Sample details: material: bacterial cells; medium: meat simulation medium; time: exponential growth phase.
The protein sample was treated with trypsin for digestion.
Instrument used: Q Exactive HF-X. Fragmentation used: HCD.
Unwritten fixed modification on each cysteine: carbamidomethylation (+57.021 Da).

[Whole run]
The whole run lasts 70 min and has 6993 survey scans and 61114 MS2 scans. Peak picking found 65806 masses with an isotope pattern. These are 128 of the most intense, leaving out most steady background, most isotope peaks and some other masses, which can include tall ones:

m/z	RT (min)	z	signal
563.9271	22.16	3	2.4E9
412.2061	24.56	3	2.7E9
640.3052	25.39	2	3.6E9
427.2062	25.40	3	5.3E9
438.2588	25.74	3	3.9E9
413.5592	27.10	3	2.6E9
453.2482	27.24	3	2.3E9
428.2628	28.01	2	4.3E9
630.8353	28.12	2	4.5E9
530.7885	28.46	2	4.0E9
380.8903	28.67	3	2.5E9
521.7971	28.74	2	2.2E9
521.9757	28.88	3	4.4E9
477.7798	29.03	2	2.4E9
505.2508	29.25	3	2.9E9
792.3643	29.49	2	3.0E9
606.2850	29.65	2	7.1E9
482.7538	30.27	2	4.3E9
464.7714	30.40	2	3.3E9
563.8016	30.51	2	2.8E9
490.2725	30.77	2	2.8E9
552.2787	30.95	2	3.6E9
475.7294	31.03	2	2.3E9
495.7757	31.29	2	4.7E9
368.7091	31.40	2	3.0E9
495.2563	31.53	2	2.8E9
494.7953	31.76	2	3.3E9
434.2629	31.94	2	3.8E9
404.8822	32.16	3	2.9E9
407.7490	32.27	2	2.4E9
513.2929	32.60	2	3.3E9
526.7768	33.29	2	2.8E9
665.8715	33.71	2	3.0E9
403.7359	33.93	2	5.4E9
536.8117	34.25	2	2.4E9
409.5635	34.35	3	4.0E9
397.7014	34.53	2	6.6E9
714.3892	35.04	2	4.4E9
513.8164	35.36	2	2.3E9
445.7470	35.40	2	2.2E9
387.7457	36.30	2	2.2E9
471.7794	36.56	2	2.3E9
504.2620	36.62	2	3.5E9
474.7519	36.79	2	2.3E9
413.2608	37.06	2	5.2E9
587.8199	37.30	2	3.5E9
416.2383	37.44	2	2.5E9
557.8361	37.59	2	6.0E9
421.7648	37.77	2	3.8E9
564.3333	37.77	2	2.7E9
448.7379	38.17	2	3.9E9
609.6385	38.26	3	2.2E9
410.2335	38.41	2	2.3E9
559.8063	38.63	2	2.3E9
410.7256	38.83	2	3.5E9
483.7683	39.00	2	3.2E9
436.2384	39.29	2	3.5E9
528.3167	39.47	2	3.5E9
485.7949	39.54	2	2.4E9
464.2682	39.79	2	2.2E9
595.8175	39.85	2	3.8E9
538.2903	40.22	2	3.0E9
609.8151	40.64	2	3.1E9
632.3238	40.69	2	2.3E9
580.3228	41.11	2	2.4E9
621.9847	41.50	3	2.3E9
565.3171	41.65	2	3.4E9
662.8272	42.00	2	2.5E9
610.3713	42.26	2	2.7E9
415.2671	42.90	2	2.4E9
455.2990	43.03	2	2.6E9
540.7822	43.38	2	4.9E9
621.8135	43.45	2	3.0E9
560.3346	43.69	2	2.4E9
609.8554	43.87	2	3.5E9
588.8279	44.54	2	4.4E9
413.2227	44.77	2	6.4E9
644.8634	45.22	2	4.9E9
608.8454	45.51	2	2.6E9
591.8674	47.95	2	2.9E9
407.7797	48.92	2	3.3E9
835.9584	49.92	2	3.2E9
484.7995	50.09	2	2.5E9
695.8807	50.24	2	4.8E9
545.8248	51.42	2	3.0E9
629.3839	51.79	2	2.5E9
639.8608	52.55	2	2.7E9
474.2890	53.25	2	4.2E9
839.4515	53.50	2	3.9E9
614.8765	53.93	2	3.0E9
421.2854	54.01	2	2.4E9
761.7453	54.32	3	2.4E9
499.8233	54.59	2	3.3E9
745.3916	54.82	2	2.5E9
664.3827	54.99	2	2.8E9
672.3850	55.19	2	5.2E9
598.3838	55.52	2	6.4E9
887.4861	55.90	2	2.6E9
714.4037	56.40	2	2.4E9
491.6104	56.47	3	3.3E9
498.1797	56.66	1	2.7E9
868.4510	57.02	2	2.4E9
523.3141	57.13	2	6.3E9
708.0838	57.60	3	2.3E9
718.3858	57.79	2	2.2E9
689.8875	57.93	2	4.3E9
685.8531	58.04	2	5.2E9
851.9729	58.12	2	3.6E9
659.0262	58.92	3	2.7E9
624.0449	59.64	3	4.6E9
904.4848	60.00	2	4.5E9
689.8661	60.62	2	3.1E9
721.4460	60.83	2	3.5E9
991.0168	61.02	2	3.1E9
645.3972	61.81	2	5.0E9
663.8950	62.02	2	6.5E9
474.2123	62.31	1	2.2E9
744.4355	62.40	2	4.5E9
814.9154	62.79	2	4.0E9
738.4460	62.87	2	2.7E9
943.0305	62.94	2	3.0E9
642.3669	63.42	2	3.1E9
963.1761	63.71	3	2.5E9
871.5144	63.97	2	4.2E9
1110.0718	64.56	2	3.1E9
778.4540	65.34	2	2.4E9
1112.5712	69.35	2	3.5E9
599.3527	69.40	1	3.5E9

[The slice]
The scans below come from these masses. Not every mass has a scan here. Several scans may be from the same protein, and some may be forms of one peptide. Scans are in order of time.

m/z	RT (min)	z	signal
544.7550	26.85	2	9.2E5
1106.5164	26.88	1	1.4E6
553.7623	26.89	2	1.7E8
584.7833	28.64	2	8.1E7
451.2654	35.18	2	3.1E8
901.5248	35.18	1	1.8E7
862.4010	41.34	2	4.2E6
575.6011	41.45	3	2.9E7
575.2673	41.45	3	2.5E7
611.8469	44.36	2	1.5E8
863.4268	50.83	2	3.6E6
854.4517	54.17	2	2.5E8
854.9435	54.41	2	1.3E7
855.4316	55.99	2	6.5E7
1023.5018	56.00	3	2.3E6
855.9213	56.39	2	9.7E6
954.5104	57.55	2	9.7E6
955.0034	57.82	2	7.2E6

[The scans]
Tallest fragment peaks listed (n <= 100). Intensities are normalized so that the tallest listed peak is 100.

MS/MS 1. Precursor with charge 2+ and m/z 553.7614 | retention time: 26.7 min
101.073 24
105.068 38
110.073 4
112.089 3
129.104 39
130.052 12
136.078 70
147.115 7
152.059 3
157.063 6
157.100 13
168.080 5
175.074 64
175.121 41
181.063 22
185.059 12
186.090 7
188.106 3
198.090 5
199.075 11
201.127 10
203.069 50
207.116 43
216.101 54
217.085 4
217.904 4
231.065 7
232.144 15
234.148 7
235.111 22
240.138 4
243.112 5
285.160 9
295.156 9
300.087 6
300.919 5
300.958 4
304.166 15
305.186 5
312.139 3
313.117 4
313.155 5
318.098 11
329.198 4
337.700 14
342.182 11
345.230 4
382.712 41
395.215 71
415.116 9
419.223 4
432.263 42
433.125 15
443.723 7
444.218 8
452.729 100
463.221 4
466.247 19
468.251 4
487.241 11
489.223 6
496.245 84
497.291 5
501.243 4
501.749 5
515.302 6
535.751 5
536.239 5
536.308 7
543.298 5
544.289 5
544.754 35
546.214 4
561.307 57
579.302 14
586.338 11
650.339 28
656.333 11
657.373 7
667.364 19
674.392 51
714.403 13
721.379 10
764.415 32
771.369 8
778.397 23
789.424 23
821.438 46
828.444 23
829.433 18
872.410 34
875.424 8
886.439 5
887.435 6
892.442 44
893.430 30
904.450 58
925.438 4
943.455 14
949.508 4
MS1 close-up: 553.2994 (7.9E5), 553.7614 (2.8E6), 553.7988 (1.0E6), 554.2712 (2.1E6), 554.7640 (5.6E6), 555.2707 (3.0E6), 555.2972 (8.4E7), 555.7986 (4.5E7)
Fragment ions: y1-H2O = 129.104, Y immonium = 136.078, y1 = 147.115, a2 = 207.116, y2 = 234.148, b2 = 235.111, y3 = 305.186, y9-H2O^2+ = 463.221, y4 = 468.251, precursor-H2O^2+ = 544.754, y6 = 656.333, y7 = 771.369, y8 = 872.410, y9-H2O = 925.438, y9 = 943.455
Best candidate: YATDTSYASK
Confidence: fairly confident, 90%
Other possibilities: none in contention
From: Peptidoglycan hydrolase (MX635_13425, A0AAW8RCK6)

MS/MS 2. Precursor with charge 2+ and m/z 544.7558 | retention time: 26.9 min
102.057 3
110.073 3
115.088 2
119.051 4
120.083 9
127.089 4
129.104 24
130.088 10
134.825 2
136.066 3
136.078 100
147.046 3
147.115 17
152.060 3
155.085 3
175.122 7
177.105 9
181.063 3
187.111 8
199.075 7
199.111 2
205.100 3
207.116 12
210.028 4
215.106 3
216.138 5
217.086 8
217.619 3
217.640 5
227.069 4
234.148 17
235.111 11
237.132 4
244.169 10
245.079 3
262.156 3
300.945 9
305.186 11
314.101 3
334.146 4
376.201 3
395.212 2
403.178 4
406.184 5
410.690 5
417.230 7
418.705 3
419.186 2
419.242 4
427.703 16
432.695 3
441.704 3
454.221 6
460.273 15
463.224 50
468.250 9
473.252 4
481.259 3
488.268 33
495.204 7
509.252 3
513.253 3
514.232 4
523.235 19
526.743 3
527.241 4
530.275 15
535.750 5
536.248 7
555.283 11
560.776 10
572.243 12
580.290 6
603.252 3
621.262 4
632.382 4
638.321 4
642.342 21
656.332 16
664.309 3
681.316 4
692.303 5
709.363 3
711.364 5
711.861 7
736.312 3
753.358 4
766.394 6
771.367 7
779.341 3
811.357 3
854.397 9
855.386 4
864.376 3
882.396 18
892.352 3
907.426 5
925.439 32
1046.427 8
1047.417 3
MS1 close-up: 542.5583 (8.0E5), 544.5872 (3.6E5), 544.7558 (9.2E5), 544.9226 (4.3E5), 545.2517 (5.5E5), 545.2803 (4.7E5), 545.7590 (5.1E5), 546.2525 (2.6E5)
Against scan 1, the neutral mass is about 18.01 Da lighter. Recurring here: that scan's b2, y1, y2, y3, y4, y6 and y7. Shifted by that mass: that scan's y8 to 854.397, y9 to 925.439.
Fragment ions: int. AT(-18.01)-CO = 127.089, y1-H2O = 129.104, y1-NH3 = 130.088, Y immonium = 136.078, y1 = 147.115, int. AT(-18.01) = 155.085, int. T(-18.01)D-H2O = 181.063, int. T(-18.01)D = 199.075, a2 = 207.116, y2-H2O = 216.138, int. DT = 217.086, y2 = 234.148, b2 = 235.111, y3 = 305.186, y8-NH3^2+ = 419.186, y8^2+ = 427.703, y9-H2O^2+ = 454.221, y9^2+ = 463.224, y4 = 468.250, precursor-H2O^2+ = 535.750, precursor-NH3^2+ = 536.248, y5 = 555.283, b6-H2O = 603.252, b6 = 621.262, y6-H2O = 638.321, y6 = 656.332, y7-H2O = 753.358, y7 = 771.367, y8 = 854.397, y9-H2O = 907.426, y9 = 925.439
Best candidate: YAT(-18.01)DTSYASK
Confidence: leaning, 80%
Other possibilities: YATD(-18.01)TSYASK (doubtful, 10%)
From: Peptidoglycan hydrolase (MX635_13425, A0AAW8RCK6)

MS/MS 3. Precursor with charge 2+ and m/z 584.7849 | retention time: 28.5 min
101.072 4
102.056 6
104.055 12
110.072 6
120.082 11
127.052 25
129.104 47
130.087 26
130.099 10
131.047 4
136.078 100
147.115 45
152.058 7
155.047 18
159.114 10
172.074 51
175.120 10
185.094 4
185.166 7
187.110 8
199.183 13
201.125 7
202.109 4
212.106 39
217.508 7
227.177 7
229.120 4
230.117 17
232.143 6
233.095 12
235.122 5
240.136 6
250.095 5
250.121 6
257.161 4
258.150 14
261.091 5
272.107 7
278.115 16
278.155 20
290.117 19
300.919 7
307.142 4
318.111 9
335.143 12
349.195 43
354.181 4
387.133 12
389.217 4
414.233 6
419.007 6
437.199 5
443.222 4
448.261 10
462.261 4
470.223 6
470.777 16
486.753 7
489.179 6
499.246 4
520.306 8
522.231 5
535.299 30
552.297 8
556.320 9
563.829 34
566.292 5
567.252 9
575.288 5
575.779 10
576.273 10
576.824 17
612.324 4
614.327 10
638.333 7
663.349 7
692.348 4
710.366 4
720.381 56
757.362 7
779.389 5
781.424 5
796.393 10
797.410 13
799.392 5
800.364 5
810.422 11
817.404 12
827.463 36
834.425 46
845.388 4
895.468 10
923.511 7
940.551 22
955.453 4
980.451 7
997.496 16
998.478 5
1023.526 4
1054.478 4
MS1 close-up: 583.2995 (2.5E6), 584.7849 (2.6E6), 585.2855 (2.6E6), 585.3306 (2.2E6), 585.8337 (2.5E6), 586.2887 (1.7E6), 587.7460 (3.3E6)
Fragment ions: Q immonium = 101.072, M immonium = 104.055, y1-H2O = 129.104, y1-NH3 = 130.087, Y immonium = 136.078, y1 = 147.115, b2-NH3 = 155.047, int. SV-CO = 159.114, b2 = 172.074, int. SV = 187.110, int. SVA-H2O = 240.136, int. NY-CO = 250.121, int. SVA = 258.150, int. NY = 278.115, y2 = 278.155, a3 = 307.142, b3-NH3 = 318.111, b3 = 335.143, y3 = 349.195, y4 = 448.261, b5-NH3 = 489.179, y9^2+ = 499.246, y5 = 535.299, precursor-H2O^2+ = 575.779, precursor-NH3^2+ = 576.273, y7 = 720.381, y8-NH3 = 817.404, y8 = 834.425, y9 = 997.496
Best candidate: GNYNGQSVAMK
Confidence: confident, 99%
Other possibilities: none in contention
From: Peptidoglycan hydrolase (MX635_13425, A0AAW8RCK6)

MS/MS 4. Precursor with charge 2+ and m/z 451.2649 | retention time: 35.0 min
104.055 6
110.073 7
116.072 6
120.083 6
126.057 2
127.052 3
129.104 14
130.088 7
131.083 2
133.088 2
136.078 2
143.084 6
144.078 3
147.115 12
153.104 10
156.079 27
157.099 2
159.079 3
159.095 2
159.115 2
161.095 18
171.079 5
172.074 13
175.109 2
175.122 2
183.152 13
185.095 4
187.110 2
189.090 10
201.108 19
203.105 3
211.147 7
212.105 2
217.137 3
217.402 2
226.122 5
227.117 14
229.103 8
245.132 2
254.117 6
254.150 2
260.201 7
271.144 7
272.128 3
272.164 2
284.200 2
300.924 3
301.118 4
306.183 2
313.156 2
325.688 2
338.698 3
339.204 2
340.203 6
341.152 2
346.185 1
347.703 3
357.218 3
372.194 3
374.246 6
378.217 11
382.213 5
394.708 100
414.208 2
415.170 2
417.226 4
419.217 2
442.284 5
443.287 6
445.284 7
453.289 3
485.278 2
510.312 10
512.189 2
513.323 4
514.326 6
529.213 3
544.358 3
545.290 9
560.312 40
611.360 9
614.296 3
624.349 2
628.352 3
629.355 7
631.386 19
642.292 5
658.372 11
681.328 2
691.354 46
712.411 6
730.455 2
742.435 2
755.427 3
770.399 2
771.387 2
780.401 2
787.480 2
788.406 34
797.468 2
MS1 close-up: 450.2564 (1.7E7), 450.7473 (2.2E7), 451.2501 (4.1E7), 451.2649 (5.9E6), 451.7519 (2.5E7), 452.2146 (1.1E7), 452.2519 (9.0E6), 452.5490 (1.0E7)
Fragment ions: y1-H2O = 129.104, y1-NH3 = 130.088, a2 = 144.078, y1 = 147.115, b2 = 172.074, b3-NH3 = 254.117, y2 = 260.201, b3 = 271.144, b4-NH3 = 341.152, y3-NH3 = 357.218, y3 = 374.246, y4 = 445.284, y5 = 544.358, y6 = 631.386, y7 = 730.455, y8 = 787.480
Best candidate: NGVSVANLK
Confidence: fairly confident, 90%
Other possibilities: none in contention
From: Peptidoglycan hydrolase (MX635_13425, A0AAW8RCK6)

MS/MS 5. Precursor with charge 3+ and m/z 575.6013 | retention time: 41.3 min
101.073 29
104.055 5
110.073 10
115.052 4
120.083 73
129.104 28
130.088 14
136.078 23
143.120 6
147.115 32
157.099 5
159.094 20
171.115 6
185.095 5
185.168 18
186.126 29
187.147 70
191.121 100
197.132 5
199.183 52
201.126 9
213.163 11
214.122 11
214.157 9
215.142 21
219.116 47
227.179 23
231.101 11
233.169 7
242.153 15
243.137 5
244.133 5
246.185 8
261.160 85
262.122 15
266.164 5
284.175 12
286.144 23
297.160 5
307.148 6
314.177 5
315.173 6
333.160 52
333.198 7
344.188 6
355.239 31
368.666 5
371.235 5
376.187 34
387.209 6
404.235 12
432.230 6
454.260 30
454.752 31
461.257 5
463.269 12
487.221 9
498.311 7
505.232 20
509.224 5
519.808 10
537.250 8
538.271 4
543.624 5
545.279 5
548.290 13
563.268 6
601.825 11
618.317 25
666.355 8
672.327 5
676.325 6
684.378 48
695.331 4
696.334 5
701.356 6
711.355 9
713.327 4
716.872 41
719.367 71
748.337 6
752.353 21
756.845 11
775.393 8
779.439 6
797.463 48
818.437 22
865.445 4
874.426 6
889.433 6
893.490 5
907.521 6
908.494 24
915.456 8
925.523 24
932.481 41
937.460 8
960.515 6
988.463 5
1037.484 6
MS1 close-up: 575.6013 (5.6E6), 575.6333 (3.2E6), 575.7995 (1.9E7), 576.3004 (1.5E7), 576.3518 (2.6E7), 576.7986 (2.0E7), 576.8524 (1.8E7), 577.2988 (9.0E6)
Fragment ions: H immonium = 110.073, b2 = 115.052, y1-H2O = 129.104, y1-NH3 = 130.088, Y immonium = 136.078, y1 = 147.115, W immonium = 159.094, y2 = 333.198, b7^2+ = 368.666, y3-NH3 = 387.209, y3 = 404.235, y4 = 461.257, y13^3+ = 537.250, y5 = 548.290, y9^2+ = 563.268, y6 = 711.355, y11^2+ = 713.327, y12-NH3^2+ = 748.337, y12^2+ = 756.845, y7 = 874.426, y8 = 988.463
Best candidate: GGPSWNHNYYSGAWK selected as M+1
Confidence: fairly confident, 90%
Other possibilities: none in contention
From: Peptidoglycan hydrolase (MX635_13425, A0AAW8RCK6)

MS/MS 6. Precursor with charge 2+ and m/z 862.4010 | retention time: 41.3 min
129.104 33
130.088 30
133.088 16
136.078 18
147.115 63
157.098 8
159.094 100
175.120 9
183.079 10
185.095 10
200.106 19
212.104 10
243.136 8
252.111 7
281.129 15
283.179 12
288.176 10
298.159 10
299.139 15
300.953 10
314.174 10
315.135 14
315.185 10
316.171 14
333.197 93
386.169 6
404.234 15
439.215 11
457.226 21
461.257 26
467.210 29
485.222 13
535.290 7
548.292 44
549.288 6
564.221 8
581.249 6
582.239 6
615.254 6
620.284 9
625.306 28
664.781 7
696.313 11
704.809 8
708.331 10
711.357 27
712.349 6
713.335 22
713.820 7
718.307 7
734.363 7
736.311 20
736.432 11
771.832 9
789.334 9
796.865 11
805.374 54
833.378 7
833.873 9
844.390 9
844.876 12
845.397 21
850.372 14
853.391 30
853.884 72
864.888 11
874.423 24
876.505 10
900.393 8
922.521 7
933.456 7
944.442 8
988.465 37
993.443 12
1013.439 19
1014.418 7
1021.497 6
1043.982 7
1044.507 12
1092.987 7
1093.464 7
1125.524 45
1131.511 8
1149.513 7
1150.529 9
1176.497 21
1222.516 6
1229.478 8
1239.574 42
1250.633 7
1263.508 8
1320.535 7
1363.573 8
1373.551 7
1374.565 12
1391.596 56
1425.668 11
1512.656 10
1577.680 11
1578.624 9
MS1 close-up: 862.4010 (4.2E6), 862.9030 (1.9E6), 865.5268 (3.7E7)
Fragment ions: y1-H2O = 129.104, y1-NH3 = 130.088, Y immonium = 136.078, y1 = 147.115, int. PS-CO = 157.098, W immonium = 159.094, int. PS = 185.095, b3 = 212.104, int. NH = 252.111, b4-H2O = 281.129, b4 = 299.139, y2-H2O = 315.185, y2-NH3 = 316.171, y2 = 333.197, y3 = 404.234, a5 = 457.226, y4 = 461.257, b5-H2O = 467.210, b5 = 485.222, y5 = 548.292, b6-H2O = 581.249, b6-NH3 = 582.239, y10^2+ = 620.284, b13^2+ = 696.313, y11-NH3^2+ = 704.809, y6 = 711.357, y11^2+ = 713.335, b7-H2O = 718.307, b14^2+ = 789.334, y13-NH3^2+ = 796.865, y13^2+ = 805.374, y14^2+ = 833.873, b8 = 850.372, precursor-H2O^2+ = 853.391, precursor-NH3^2+ = 853.884, y7 = 874.423, y8 = 988.465, b9 = 1013.439, y9 = 1125.524, b10 = 1176.497, y10 = 1239.574, b12 = 1320.535, b13-NH3 = 1374.565, b13 = 1391.596, y11 = 1425.668, b14 = 1577.680
Best candidate: GGPSWNHNYYSGAWK
Confidence: confident, 99%
Other possibilities: none in contention
From: Peptidoglycan hydrolase (MX635_13425, A0AAW8RCK6)

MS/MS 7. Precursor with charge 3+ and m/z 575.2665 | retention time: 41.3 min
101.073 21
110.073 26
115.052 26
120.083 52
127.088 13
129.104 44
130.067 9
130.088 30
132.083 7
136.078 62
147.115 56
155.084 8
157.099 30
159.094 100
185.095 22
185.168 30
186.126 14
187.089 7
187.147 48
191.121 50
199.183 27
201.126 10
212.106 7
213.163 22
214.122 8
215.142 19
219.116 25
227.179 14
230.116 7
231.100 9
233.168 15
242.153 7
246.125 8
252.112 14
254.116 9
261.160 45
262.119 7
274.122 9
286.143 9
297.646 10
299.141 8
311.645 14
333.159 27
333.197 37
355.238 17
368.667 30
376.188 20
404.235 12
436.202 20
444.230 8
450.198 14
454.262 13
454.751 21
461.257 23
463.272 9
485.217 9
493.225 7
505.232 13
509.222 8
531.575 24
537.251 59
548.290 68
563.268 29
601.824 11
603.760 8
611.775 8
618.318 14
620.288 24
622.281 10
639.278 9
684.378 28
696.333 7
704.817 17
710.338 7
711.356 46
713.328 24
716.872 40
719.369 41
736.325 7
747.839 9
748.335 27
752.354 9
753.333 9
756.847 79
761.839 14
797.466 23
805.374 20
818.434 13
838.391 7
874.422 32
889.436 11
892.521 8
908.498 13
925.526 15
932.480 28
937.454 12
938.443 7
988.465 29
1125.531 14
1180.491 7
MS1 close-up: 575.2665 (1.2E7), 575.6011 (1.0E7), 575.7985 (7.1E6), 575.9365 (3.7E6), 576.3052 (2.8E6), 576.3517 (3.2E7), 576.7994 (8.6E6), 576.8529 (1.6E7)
Same neutral mass as scan 6, in a different charge state and at about the same time. Shared peaks include scan 6's y5, y6, y7, y8, y9, y10^2+, y11^2+ and y13^2+.
Fragment ions: H immonium = 110.073, b2 = 115.052, int. GP-CO = 127.088, y1-H2O = 129.104, y1-NH3 = 130.088, Y immonium = 136.078, y1 = 147.115, int. GP = 155.084, int. PS-CO = 157.099, W immonium = 159.094, int. PS = 185.095, b3 = 212.106, int. SW-CO = 246.125, int. NH = 252.112, int. SW = 274.122, b4 = 299.141, y2 = 333.197, b7^2+ = 368.667, y3 = 404.235, y4-NH3 = 444.230, y4 = 461.257, b5 = 485.217, y13^3+ = 537.251, y5 = 548.290, y9^2+ = 563.268, y10-NH3^2+ = 611.775, y10^2+ = 620.288, int. PSWNH = 622.281, y11-NH3^2+ = 704.817, y6 = 711.356, y11^2+ = 713.328, b7 = 736.325, y12-H2O^2+ = 747.839, y12-NH3^2+ = 748.335, y12^2+ = 756.847, y13^2+ = 805.374, y7 = 874.422, y8 = 988.465, y9 = 1125.531
Best candidate: GGPSWNHNYYSGAWK
Confidence: confident, 99%
Other possibilities: none in contention
From: Peptidoglycan hydrolase (MX635_13425, A0AAW8RCK6)

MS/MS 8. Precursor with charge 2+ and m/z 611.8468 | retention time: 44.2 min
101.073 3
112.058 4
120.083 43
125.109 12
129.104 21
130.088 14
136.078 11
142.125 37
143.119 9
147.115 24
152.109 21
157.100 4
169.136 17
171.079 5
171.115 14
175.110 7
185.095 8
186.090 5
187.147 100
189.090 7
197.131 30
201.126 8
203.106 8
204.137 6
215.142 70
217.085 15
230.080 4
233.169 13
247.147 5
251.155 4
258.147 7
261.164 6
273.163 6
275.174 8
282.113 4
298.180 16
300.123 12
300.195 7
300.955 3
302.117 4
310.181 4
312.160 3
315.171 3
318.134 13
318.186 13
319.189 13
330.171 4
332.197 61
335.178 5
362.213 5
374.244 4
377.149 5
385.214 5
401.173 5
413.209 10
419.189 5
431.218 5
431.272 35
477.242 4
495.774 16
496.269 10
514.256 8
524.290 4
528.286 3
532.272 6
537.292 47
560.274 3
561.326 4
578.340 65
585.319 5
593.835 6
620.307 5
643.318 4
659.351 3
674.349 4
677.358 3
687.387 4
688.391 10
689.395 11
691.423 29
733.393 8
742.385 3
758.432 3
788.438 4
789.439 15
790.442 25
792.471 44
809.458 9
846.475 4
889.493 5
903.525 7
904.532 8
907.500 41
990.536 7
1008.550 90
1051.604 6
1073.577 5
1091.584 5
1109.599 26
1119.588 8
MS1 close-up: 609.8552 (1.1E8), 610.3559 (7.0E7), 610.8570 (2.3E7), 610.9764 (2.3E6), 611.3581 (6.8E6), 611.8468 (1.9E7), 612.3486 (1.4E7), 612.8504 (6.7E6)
Fragment ions: Q immonium = 101.073, F immonium = 120.083, y1-H2O = 129.104, y1-NH3 = 130.088, y1 = 147.115, int. VG = 157.100, int. TT-CO = 175.110, int. TT-H2O = 185.095, int. GQ = 186.090, a2 = 187.147, int. TD-CO = 189.090, b2-H2O = 197.131, int. TT = 203.106, b2 = 215.142, int. TD = 217.085, int. IF-CO = 233.169, int. FV = 247.147, y2-NH3 = 258.147, int. IF = 261.164, y2 = 275.174, b3-H2O = 298.180, int. TTD-H2O = 300.123, int. DTI-H2O = 312.160, y3-NH3 = 315.171, int. TTD = 318.134, int. DTI = 330.171, y3 = 332.197, int. TIF = 362.213, b4-H2O = 413.209, b4 = 431.218, y4 = 431.272, int. DTIF = 477.242, y9-H2O^2+ = 495.774, y9-NH3^2+ = 496.269, b5-H2O = 514.256, b5 = 532.272, y5 = 578.340, y6 = 691.423, y7 = 792.471, y8-H2O = 889.493, y8 = 907.500, y9-H2O = 990.536, y9 = 1008.550, y10-H2O = 1091.584, y10 = 1109.599
Best candidate: LTTDTIFVGQK
Confidence: confident, 99%
Other possibilities: none in contention
From: Peptidoglycan hydrolase (MX635_13425, A0AAW8RCK6)

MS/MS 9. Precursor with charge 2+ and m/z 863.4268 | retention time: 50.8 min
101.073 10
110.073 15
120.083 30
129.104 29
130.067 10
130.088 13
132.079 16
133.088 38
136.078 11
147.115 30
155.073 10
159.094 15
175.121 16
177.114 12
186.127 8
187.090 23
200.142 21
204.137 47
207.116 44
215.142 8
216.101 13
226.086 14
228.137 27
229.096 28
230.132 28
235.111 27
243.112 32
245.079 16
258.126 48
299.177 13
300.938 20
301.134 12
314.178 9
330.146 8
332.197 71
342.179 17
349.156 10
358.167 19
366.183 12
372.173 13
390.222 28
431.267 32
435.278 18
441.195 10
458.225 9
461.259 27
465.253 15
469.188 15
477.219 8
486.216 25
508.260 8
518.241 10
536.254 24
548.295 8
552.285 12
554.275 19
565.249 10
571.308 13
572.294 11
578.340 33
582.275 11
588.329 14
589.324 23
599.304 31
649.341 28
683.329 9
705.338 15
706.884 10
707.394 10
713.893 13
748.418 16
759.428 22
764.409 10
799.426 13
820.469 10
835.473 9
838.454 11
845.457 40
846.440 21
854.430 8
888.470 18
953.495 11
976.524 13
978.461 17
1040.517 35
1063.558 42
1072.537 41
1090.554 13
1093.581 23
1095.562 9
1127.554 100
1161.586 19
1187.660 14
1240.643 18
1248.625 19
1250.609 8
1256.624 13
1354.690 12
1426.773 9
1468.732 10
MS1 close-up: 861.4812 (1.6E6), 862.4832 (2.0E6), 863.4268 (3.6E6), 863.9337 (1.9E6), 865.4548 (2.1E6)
Fragment ions: Q immonium = 101.073, F immonium = 120.083, y1-H2O = 129.104, y1-NH3 = 130.088, y1 = 147.115, W immonium = 159.094, a2 = 230.132, b2 = 258.126, y3 = 332.197, b3 = 372.173, y4 = 431.267, b4-NH3 = 469.188, b4 = 486.216, a5 = 571.308, y5 = 578.340, b5-NH3 = 582.275, b5 = 599.304, y7 = 838.454, precursor-H2O^2+ = 854.430, y8 = 953.495, y9-CH4SO = 976.524, y9 = 1040.517, y10-CH4SO = 1063.558, y10 = 1127.554, y11 = 1240.643, y12 = 1354.690, y13 = 1468.732
Best candidate: AWNNLSSDM(+15.99)IFVGQK
Confidence: confident, 98%
Other possibilities: none in contention
From: Peptidoglycan hydrolase (MX635_13425, A0AAW8RCK6)

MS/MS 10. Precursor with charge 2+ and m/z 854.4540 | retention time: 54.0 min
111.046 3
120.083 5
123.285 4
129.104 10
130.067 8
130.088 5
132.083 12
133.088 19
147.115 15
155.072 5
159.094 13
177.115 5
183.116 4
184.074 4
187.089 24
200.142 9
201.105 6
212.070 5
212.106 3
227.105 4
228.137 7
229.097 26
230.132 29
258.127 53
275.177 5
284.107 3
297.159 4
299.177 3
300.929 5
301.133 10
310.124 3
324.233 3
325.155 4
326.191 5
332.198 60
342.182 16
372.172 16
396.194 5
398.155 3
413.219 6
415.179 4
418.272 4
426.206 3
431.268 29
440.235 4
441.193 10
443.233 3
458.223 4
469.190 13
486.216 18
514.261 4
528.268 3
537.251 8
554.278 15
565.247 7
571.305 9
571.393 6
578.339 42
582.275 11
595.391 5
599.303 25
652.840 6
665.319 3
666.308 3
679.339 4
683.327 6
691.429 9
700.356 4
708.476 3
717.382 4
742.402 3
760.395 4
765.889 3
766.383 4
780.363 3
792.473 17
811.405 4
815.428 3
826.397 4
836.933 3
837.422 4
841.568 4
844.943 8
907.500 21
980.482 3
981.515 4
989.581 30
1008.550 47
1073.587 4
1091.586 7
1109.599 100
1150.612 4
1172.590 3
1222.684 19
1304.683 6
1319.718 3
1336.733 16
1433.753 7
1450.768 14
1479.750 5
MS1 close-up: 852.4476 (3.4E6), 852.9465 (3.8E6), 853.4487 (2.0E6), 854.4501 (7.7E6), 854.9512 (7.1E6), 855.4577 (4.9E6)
Against scan 8, this peptide measures about 485.21 Da heavier. Shared peaks include scan 8's y3, y4, y5, y6, y7, y8, y9 and y10. Moved by the same mass: that scan's b2 to 700.356 (b6 here).
Fragment ions: F immonium = 120.083, y1-H2O = 129.104, y1-NH3 = 130.088, y1 = 147.115, W immonium = 159.094, int. NL-CO = 200.142, int. NL = 228.137, int. NN = 229.097, a2 = 230.132, b2 = 258.127, y2 = 275.177, int. WN = 301.133, y3 = 332.198, int. NNL = 342.182, b3 = 372.172, int. WNN = 415.179, y4 = 431.268, int. NNLT = 443.233, a4 = 458.223, b4-NH3 = 469.190, b4 = 486.216, int. WNNL = 528.268, a5 = 571.305, y5 = 578.339, b5-NH3 = 582.275, b5 = 599.303, b6-NH3 = 683.327, y6 = 691.429, b6 = 700.356, y13-NH3^2+ = 717.382, y7 = 792.473, y8 = 907.500, y9 = 1008.550, y10-H2O = 1091.586, y10 = 1109.599, y11 = 1222.684, y12 = 1336.733, y13-NH3 = 1433.753, y13 = 1450.768
Best candidate: AWNNLTTDTIFVGQK
Confidence: confident, 99%
Other possibilities: none in contention
From: Peptidoglycan hydrolase (MX635_13425, A0AAW8RCK6)

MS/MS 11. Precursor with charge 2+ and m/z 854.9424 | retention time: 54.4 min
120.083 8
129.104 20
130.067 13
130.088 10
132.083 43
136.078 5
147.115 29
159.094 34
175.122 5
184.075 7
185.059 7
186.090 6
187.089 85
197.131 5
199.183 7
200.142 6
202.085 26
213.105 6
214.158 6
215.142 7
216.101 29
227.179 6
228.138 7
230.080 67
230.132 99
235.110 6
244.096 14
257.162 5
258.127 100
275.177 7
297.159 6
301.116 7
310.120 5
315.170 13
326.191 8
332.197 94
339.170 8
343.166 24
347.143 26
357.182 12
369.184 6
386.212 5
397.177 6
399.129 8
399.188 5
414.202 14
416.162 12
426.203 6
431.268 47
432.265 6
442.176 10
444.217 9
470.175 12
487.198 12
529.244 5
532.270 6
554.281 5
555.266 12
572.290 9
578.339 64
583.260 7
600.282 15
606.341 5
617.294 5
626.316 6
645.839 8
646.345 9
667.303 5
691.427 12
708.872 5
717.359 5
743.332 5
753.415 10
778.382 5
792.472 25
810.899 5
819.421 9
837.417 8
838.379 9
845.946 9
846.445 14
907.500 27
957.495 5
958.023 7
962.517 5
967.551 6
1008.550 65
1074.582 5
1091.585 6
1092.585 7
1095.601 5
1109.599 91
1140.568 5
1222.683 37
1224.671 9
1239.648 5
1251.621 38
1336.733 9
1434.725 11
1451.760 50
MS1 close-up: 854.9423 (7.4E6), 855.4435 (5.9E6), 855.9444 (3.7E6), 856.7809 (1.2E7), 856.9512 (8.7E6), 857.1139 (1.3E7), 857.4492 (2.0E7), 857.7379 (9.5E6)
Compared with scan 10, this peptide measures about 0.98 Da heavier. Recurring here: scan 10's y5, y6, y7, y8, y9, y10, y11 and y12. Shifted by that mass: scan 10's b4 to 487.198, b5 to 600.282, y13 to 1451.760.
Fragment ions: F immonium = 120.083, y1-H2O = 129.104, y1-NH3 = 130.088, y1 = 147.115, W immonium = 159.094, int. GQ = 186.090, int. LT-H2O = 197.131, int. NL-CO = 200.142, int. N(+0.98)N-CO = 202.085, int. LT = 215.142, int. NL = 228.138, int. N(+0.98)N = 230.080, a2 = 230.132, y2-H2O = 257.162, b2 = 258.127, y2 = 275.177, y3-NH3 = 315.170, y3 = 332.197, int. N(+0.98)NL = 343.166, int. WN(+0.98)N = 416.162, y4 = 431.268, int. N(+0.98)NLT = 444.217, b4-NH3 = 470.175, b4 = 487.198, int. WN(+0.98)NL = 529.244, a5 = 572.290, y5 = 578.339, b5-NH3 = 583.260, b5 = 600.282, y6 = 691.427, y7 = 792.472, y14-NH3^2+ = 810.899, y14^2+ = 819.421, precursor-H2O^2+ = 845.946, precursor-H2O^2+ isotope = 846.445, y8 = 907.500, y9 = 1008.550, y10-H2O = 1091.585, y10-NH3 = 1092.585, y10 = 1109.599, y11 = 1222.683, y12 = 1336.733, y13-NH3 = 1434.725, y13 = 1451.760
Best candidate: AWN(+0.98)NLTTDTIFVGQK
Confidence: fairly confident, 95%
Other possibilities: none in contention
From: Peptidoglycan hydrolase (MX635_13425, A0AAW8RCK6)

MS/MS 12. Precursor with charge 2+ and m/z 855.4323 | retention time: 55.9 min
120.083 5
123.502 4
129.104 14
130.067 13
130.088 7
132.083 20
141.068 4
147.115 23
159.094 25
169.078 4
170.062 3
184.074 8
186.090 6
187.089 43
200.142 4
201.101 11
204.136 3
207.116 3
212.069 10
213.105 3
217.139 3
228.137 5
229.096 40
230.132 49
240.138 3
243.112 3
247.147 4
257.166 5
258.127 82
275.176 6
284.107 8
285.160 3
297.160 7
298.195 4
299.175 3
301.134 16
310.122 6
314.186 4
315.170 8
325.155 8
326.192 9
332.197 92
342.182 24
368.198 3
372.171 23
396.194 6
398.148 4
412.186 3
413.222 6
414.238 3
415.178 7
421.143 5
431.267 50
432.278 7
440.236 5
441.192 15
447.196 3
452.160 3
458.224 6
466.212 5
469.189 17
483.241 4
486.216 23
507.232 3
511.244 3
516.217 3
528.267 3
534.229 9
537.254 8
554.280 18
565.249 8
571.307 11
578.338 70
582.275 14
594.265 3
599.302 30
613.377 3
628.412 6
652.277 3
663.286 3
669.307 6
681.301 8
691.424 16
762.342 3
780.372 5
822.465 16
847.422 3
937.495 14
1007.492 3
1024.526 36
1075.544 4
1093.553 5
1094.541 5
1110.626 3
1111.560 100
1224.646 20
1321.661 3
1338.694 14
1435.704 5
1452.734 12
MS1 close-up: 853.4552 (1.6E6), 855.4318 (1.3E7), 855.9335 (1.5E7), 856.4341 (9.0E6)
Relative to scan 9, this peptide measures about 15.99 Da lighter. The peaks in common include that scan's b2, b3, b4, b5, y1, y3, y4 and y5. Shifted by that mass: scan 9's y7 to 822.465, y8 to 937.495, y9 to 1024.526, y10 to 1111.560, y11 to 1224.646.
Fragment ions: F immonium = 120.083, y1-H2O = 129.104, y1-NH3 = 130.088, y1 = 147.115, W immonium = 159.094, int. GQ = 186.090, int. NL-CO = 200.142, int. NN-CO = 201.101, int. NL = 228.137, int. NN = 229.096, a2 = 230.132, int. FV = 247.147, y2-H2O = 257.166, b2 = 258.127, y2 = 275.176, int. VGQ = 285.160, int. WN = 301.134, y3-H2O = 314.186, y3-NH3 = 315.170, y3 = 332.197, int. NNL = 342.182, b3 = 372.171, y4-NH3 = 414.238, int. WNN = 415.178, int. SSDM = 421.143, y4 = 431.267, int. SDMI = 447.196, a4 = 458.224, b4-NH3 = 469.189, b4 = 486.216, int. DMIF = 507.232, int. WNNL = 528.267, a5 = 571.307, y5 = 578.338, b5-NH3 = 582.275, b5 = 599.302, b6-NH3 = 669.307, y6 = 691.424, y7 = 822.465, y8 = 937.495, y9-NH3 = 1007.492, y9 = 1024.526, y10-H2O = 1093.553, y10-NH3 = 1094.541, y10 = 1111.560, y11 = 1224.646, y12-NH3 = 1321.661, y12 = 1338.694, y13-NH3 = 1435.704, y13 = 1452.734
Best candidate: AWNNLSSDMIFVGQK
Confidence: confident, 98%
Other possibilities: none in contention
From: Peptidoglycan hydrolase (MX635_13425, A0AAW8RCK6)

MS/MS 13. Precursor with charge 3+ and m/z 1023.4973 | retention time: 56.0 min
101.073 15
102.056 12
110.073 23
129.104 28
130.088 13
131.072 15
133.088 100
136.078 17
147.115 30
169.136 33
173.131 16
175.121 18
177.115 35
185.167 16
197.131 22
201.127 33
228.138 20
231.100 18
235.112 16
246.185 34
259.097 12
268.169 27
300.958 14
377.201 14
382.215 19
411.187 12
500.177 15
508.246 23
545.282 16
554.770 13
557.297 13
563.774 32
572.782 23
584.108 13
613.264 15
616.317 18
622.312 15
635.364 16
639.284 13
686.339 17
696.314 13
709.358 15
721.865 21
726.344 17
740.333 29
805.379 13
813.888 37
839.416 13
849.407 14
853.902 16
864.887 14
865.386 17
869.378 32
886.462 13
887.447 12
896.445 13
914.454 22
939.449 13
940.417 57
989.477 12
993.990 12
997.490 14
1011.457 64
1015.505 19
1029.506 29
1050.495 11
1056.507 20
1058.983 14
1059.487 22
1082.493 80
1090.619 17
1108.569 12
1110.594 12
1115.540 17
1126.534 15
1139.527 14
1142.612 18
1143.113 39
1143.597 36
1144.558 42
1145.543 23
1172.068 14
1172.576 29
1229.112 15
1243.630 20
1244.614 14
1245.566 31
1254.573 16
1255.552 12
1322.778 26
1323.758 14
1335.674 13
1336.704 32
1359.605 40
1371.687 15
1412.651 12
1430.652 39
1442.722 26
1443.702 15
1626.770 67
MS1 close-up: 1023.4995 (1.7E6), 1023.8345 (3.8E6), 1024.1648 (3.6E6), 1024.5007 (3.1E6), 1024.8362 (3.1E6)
Fragment ions: Q immonium = 101.073, a1 = 102.056, Y immonium = 136.078, int. PV-CO = 169.136, y1 = 175.121, int. PV = 197.131, int. VQ = 228.138, a2 = 231.100, int. YA = 235.112, b2 = 259.097, int. APV = 268.169, y3 = 377.201, int. PVAN = 382.215, y4 = 508.246, int. PVANY = 545.282, b10-H2O^2+ = 563.774, b10^2+ = 572.782, int. PVANYA = 616.317, b11^2+ = 622.312, y5 = 639.284, b6 = 686.339, b13^2+ = 721.865, y6 = 740.333, y15-NH3^2+ = 805.379, y15^2+ = 813.888, y16^2+ = 849.407, y7 = 869.378, a8 = 886.462, b8-H2O = 896.445, b8 = 914.454, y8 = 940.417, b18^2+ = 993.990, b9-H2O = 997.490, y9 = 1011.457, b9 = 1015.505, b19^2+ = 1029.506, y10 = 1082.493, b10-H2O = 1126.534, b10 = 1144.558, b11 = 1243.630, y11 = 1245.566, y12 = 1359.605, b12 = 1371.687, y13-H2O = 1412.651, y13 = 1430.652, b13 = 1442.722, y15 = 1626.770
Best candidate: EEVKEADITEVQAPVANYAAAETMMMAR
Confidence: confident, 99%
Other possibilities: none in contention
From: Peptidoglycan hydrolase (MX635_13425, A0AAW8RCK6)

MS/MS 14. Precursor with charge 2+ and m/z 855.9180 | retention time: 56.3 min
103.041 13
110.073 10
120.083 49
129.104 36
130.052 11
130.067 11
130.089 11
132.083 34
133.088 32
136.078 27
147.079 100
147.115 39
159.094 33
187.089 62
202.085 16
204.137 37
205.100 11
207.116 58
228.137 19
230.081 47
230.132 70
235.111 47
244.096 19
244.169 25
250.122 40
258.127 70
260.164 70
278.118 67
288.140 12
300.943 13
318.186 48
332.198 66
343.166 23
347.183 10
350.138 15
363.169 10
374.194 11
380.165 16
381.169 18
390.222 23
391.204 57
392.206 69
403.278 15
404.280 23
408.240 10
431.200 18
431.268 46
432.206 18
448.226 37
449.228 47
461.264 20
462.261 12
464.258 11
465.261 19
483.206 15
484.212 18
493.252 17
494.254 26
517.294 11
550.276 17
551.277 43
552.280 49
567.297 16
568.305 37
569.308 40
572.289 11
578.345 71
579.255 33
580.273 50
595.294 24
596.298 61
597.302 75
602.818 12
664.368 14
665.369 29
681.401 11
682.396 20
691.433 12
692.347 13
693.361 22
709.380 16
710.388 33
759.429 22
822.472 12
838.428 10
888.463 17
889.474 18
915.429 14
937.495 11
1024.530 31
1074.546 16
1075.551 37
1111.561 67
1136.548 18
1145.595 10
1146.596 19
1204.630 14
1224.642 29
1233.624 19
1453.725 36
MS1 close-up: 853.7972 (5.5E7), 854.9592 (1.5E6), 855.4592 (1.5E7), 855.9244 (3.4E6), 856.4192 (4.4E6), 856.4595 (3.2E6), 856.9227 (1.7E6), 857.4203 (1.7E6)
Against scan 12, the neutral mass is about 0.97 Da heavier. The peaks in common include scan 12's y3, y4, y5, y7, y8, y9, y10 and y11. Shifted by that mass: that scan's y13 to 1453.725.
Fragment ions: F immonium = 120.083, y1-H2O = 129.104, y1-NH3 = 130.089, y1 = 147.115, W immonium = 159.094, a2 = 230.132, b2 = 258.127, y3 = 332.198, y4 = 431.268, y5 = 578.345, y7 = 822.472, y8 = 937.495, y9 = 1024.530, y10 = 1111.561, y11 = 1224.642, y13 = 1453.725
Best candidate: AWN(+0.98)NLSSDMIFVGQK
Confidence: tentative, 60%
Other possibilities: AWNN(+0.98)LSSDMIFVGQK (doubtful, 35%)
From: Peptidoglycan hydrolase (MX635_13425, A0AAW8RCK6)

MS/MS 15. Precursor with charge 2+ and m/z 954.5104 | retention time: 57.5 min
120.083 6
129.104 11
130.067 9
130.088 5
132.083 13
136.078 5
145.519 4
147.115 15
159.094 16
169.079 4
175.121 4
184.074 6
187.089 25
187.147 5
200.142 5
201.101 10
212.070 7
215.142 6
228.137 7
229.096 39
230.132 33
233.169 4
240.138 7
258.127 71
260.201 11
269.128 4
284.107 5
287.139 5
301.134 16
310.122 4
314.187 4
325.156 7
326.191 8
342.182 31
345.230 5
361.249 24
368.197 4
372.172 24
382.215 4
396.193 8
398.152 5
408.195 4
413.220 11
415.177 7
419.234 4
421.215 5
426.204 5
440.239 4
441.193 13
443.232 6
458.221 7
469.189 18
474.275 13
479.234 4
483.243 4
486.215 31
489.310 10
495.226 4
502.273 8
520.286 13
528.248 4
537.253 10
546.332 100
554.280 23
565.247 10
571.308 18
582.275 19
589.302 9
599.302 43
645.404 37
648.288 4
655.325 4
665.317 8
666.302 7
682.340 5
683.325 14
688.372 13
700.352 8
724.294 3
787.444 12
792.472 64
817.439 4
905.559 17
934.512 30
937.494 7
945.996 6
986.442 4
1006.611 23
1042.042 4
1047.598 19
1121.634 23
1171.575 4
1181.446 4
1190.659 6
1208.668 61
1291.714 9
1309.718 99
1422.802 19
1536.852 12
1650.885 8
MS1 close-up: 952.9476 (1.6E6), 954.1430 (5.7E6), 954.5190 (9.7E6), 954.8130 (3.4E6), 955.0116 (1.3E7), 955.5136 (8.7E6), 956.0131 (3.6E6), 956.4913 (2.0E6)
Fragment ions: F immonium = 120.083, y1-H2O = 129.104, y1-NH3 = 130.088, y1 = 147.115, W immonium = 159.094, int. LT-CO = 187.147, int. NL-CO = 200.142, int. NN-CO = 201.101, int. LT = 215.142, int. NL = 228.137, int. NN = 229.096, a2 = 230.132, b2 = 258.127, y2 = 260.201, int. GQT-H2O = 269.128, int. GQT = 287.139, int. WN = 301.134, int. NNL = 342.182, y3 = 361.249, b3 = 372.172, int. WNN = 415.177, int. NNLT = 443.232, a4 = 458.221, b4-NH3 = 469.189, b4 = 486.215, y4 = 489.310, y5 = 546.332, a5 = 571.308, b5-NH3 = 582.275, b5 = 599.302, y6 = 645.404, b6-H2O = 682.340, b6-NH3 = 683.325, b6 = 700.352, y7 = 792.472, y15-NH3^2+ = 817.439, y8 = 905.559, precursor-NH3^2+ = 945.996, b9-NH3 = 986.442, y9 = 1006.611, y10 = 1121.634, y11-H2O = 1190.659, y11 = 1208.668, y12-H2O = 1291.714, y12 = 1309.718, y13 = 1422.802, y14 = 1536.852, y15 = 1650.885
Best candidate: AWNNLTSDTIFVGQTLK
Confidence: confident, 99%
Other possibilities: none in contention
From: Peptidoglycan hydrolase (MX635_13425, A0AAW8RCK6)

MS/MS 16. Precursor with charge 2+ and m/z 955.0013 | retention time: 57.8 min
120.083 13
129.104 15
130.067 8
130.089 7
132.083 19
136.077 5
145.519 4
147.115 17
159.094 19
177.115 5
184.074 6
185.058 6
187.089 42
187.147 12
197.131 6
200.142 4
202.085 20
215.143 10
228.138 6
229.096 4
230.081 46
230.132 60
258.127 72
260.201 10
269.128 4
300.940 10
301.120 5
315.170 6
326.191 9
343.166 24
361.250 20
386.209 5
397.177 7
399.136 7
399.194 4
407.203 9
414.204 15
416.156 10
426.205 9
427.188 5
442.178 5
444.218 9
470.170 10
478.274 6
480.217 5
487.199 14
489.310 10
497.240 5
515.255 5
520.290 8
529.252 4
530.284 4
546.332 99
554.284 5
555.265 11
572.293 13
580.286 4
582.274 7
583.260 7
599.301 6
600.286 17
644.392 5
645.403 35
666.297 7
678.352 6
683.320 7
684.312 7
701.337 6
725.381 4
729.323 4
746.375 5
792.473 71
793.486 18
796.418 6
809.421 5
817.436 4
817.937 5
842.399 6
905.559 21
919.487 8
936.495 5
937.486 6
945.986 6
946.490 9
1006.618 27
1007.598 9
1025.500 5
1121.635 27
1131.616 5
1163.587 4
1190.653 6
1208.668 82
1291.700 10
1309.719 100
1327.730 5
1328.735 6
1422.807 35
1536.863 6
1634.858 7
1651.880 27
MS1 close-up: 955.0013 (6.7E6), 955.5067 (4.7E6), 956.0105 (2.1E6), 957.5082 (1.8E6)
Against scan 15, this peptide measures about 0.98 Da heavier. Recurring here: that scan's y5, y6, y7, y8, y10, y11, y12 and y13. Moved by the same mass: that scan's b4 to 487.199, b5 to 600.286, b6 to 701.337, y15 to 1651.880.
Fragment ions: F immonium = 120.083, y1-H2O = 129.104, y1-NH3 = 130.089, y1 = 147.115, W immonium = 159.094, int. LT-CO = 187.147, int. LT-H2O = 197.131, int. NL-CO = 200.142, int. N(+0.98)N-CO = 202.085, int. LT = 215.143, int. NL = 228.138, int. N(+0.98)N = 230.081, a2 = 230.132, b2 = 258.127, y2 = 260.201, int. N(+0.98)NL = 343.166, y3 = 361.250, int. VGQT = 386.209, int. N(+0.98)NLT = 444.218, b4-NH3 = 470.170, b4 = 487.199, y4 = 489.310, int. WN(+0.98)NL = 529.252, y5 = 546.332, a5 = 572.293, b5-H2O = 582.274, b5-NH3 = 583.260, b5 = 600.286, y6 = 645.403, b6-H2O = 683.320, b6-NH3 = 684.312, b6 = 701.337, y7 = 792.473, y15-H2O^2+ = 817.436, y15-NH3^2+ = 817.937, y8 = 905.559, y16^2+ = 919.487, precursor-NH3^2+ = 946.490, y10 = 1121.635, y11-H2O = 1190.653, y11 = 1208.668, y12-H2O = 1291.700, y12 = 1309.719, y13 = 1422.807, y15-NH3 = 1634.858, y15 = 1651.880
Best candidate: AWN(+0.98)NLTSDTIFVGQTLK
Confidence: leaning, 80%
Other possibilities: AWNN(+0.98)LTSDTIFVGQTLK (doubtful, 15%)
From: Peptidoglycan hydrolase (MX635_13425, A0AAW8RCK6)

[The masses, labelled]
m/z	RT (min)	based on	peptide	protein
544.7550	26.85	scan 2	YAT(-18.01)DTSYASK (site uncertain)	Peptidoglycan hydrolase (A0AAW8RCK6)
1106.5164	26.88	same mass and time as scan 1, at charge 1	YATDTSYASK	Peptidoglycan hydrolase (A0AAW8RCK6)
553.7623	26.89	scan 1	YATDTSYASK	Peptidoglycan hydrolase (A0AAW8RCK6)
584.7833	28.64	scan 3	GNYNGQSVAMK	Peptidoglycan hydrolase (A0AAW8RCK6)
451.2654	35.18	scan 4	NGVSVANLK	Peptidoglycan hydrolase (A0AAW8RCK6)
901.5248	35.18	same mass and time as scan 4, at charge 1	NGVSVANLK	Peptidoglycan hydrolase (A0AAW8RCK6)
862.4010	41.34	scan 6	GGPSWNHNYYSGAWK	Peptidoglycan hydrolase (A0AAW8RCK6)
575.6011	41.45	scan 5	GGPSWNHNYYSGAWK selected as M+1	Peptidoglycan hydrolase (A0AAW8RCK6)
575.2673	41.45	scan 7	GGPSWNHNYYSGAWK	Peptidoglycan hydrolase (A0AAW8RCK6)
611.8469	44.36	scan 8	LTTDTIFVGQK	Peptidoglycan hydrolase (A0AAW8RCK6)
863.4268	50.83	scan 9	AWNNLSSDM(+15.99)IFVGQK	Peptidoglycan hydrolase (A0AAW8RCK6)
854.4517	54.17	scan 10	AWNNLTTDTIFVGQK	Peptidoglycan hydrolase (A0AAW8RCK6)
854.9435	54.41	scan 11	AWN(+0.98)NLTTDTIFVGQK	Peptidoglycan hydrolase (A0AAW8RCK6)
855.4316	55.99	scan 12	AWNNLSSDMIFVGQK	Peptidoglycan hydrolase (A0AAW8RCK6)
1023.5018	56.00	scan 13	EEVKEADITEVQAPVANYAAAETMMMAR	Peptidoglycan hydrolase (A0AAW8RCK6)
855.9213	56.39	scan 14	AWN(+0.98)NLSSDMIFVGQK (site uncertain)	Peptidoglycan hydrolase (A0AAW8RCK6)
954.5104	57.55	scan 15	AWNNLTSDTIFVGQTLK	Peptidoglycan hydrolase (A0AAW8RCK6)
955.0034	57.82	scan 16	AWN(+0.98)NLTSDTIFVGQTLK (site uncertain)	Peptidoglycan hydrolase (A0AAW8RCK6)

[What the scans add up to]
- Scans 1, 2, 3, 4, 5, 6, 7, 8, 9, 10, 11, 12, 13, 14, 15 and 16: 9 peptides of Peptidoglycan hydrolase (MX635_13425, A0AAW8RCK6). These scans cover residues 139-166, 223-233, 269-283, 300-309, 446-469, 526-540 and 728-744 of its 746 residues.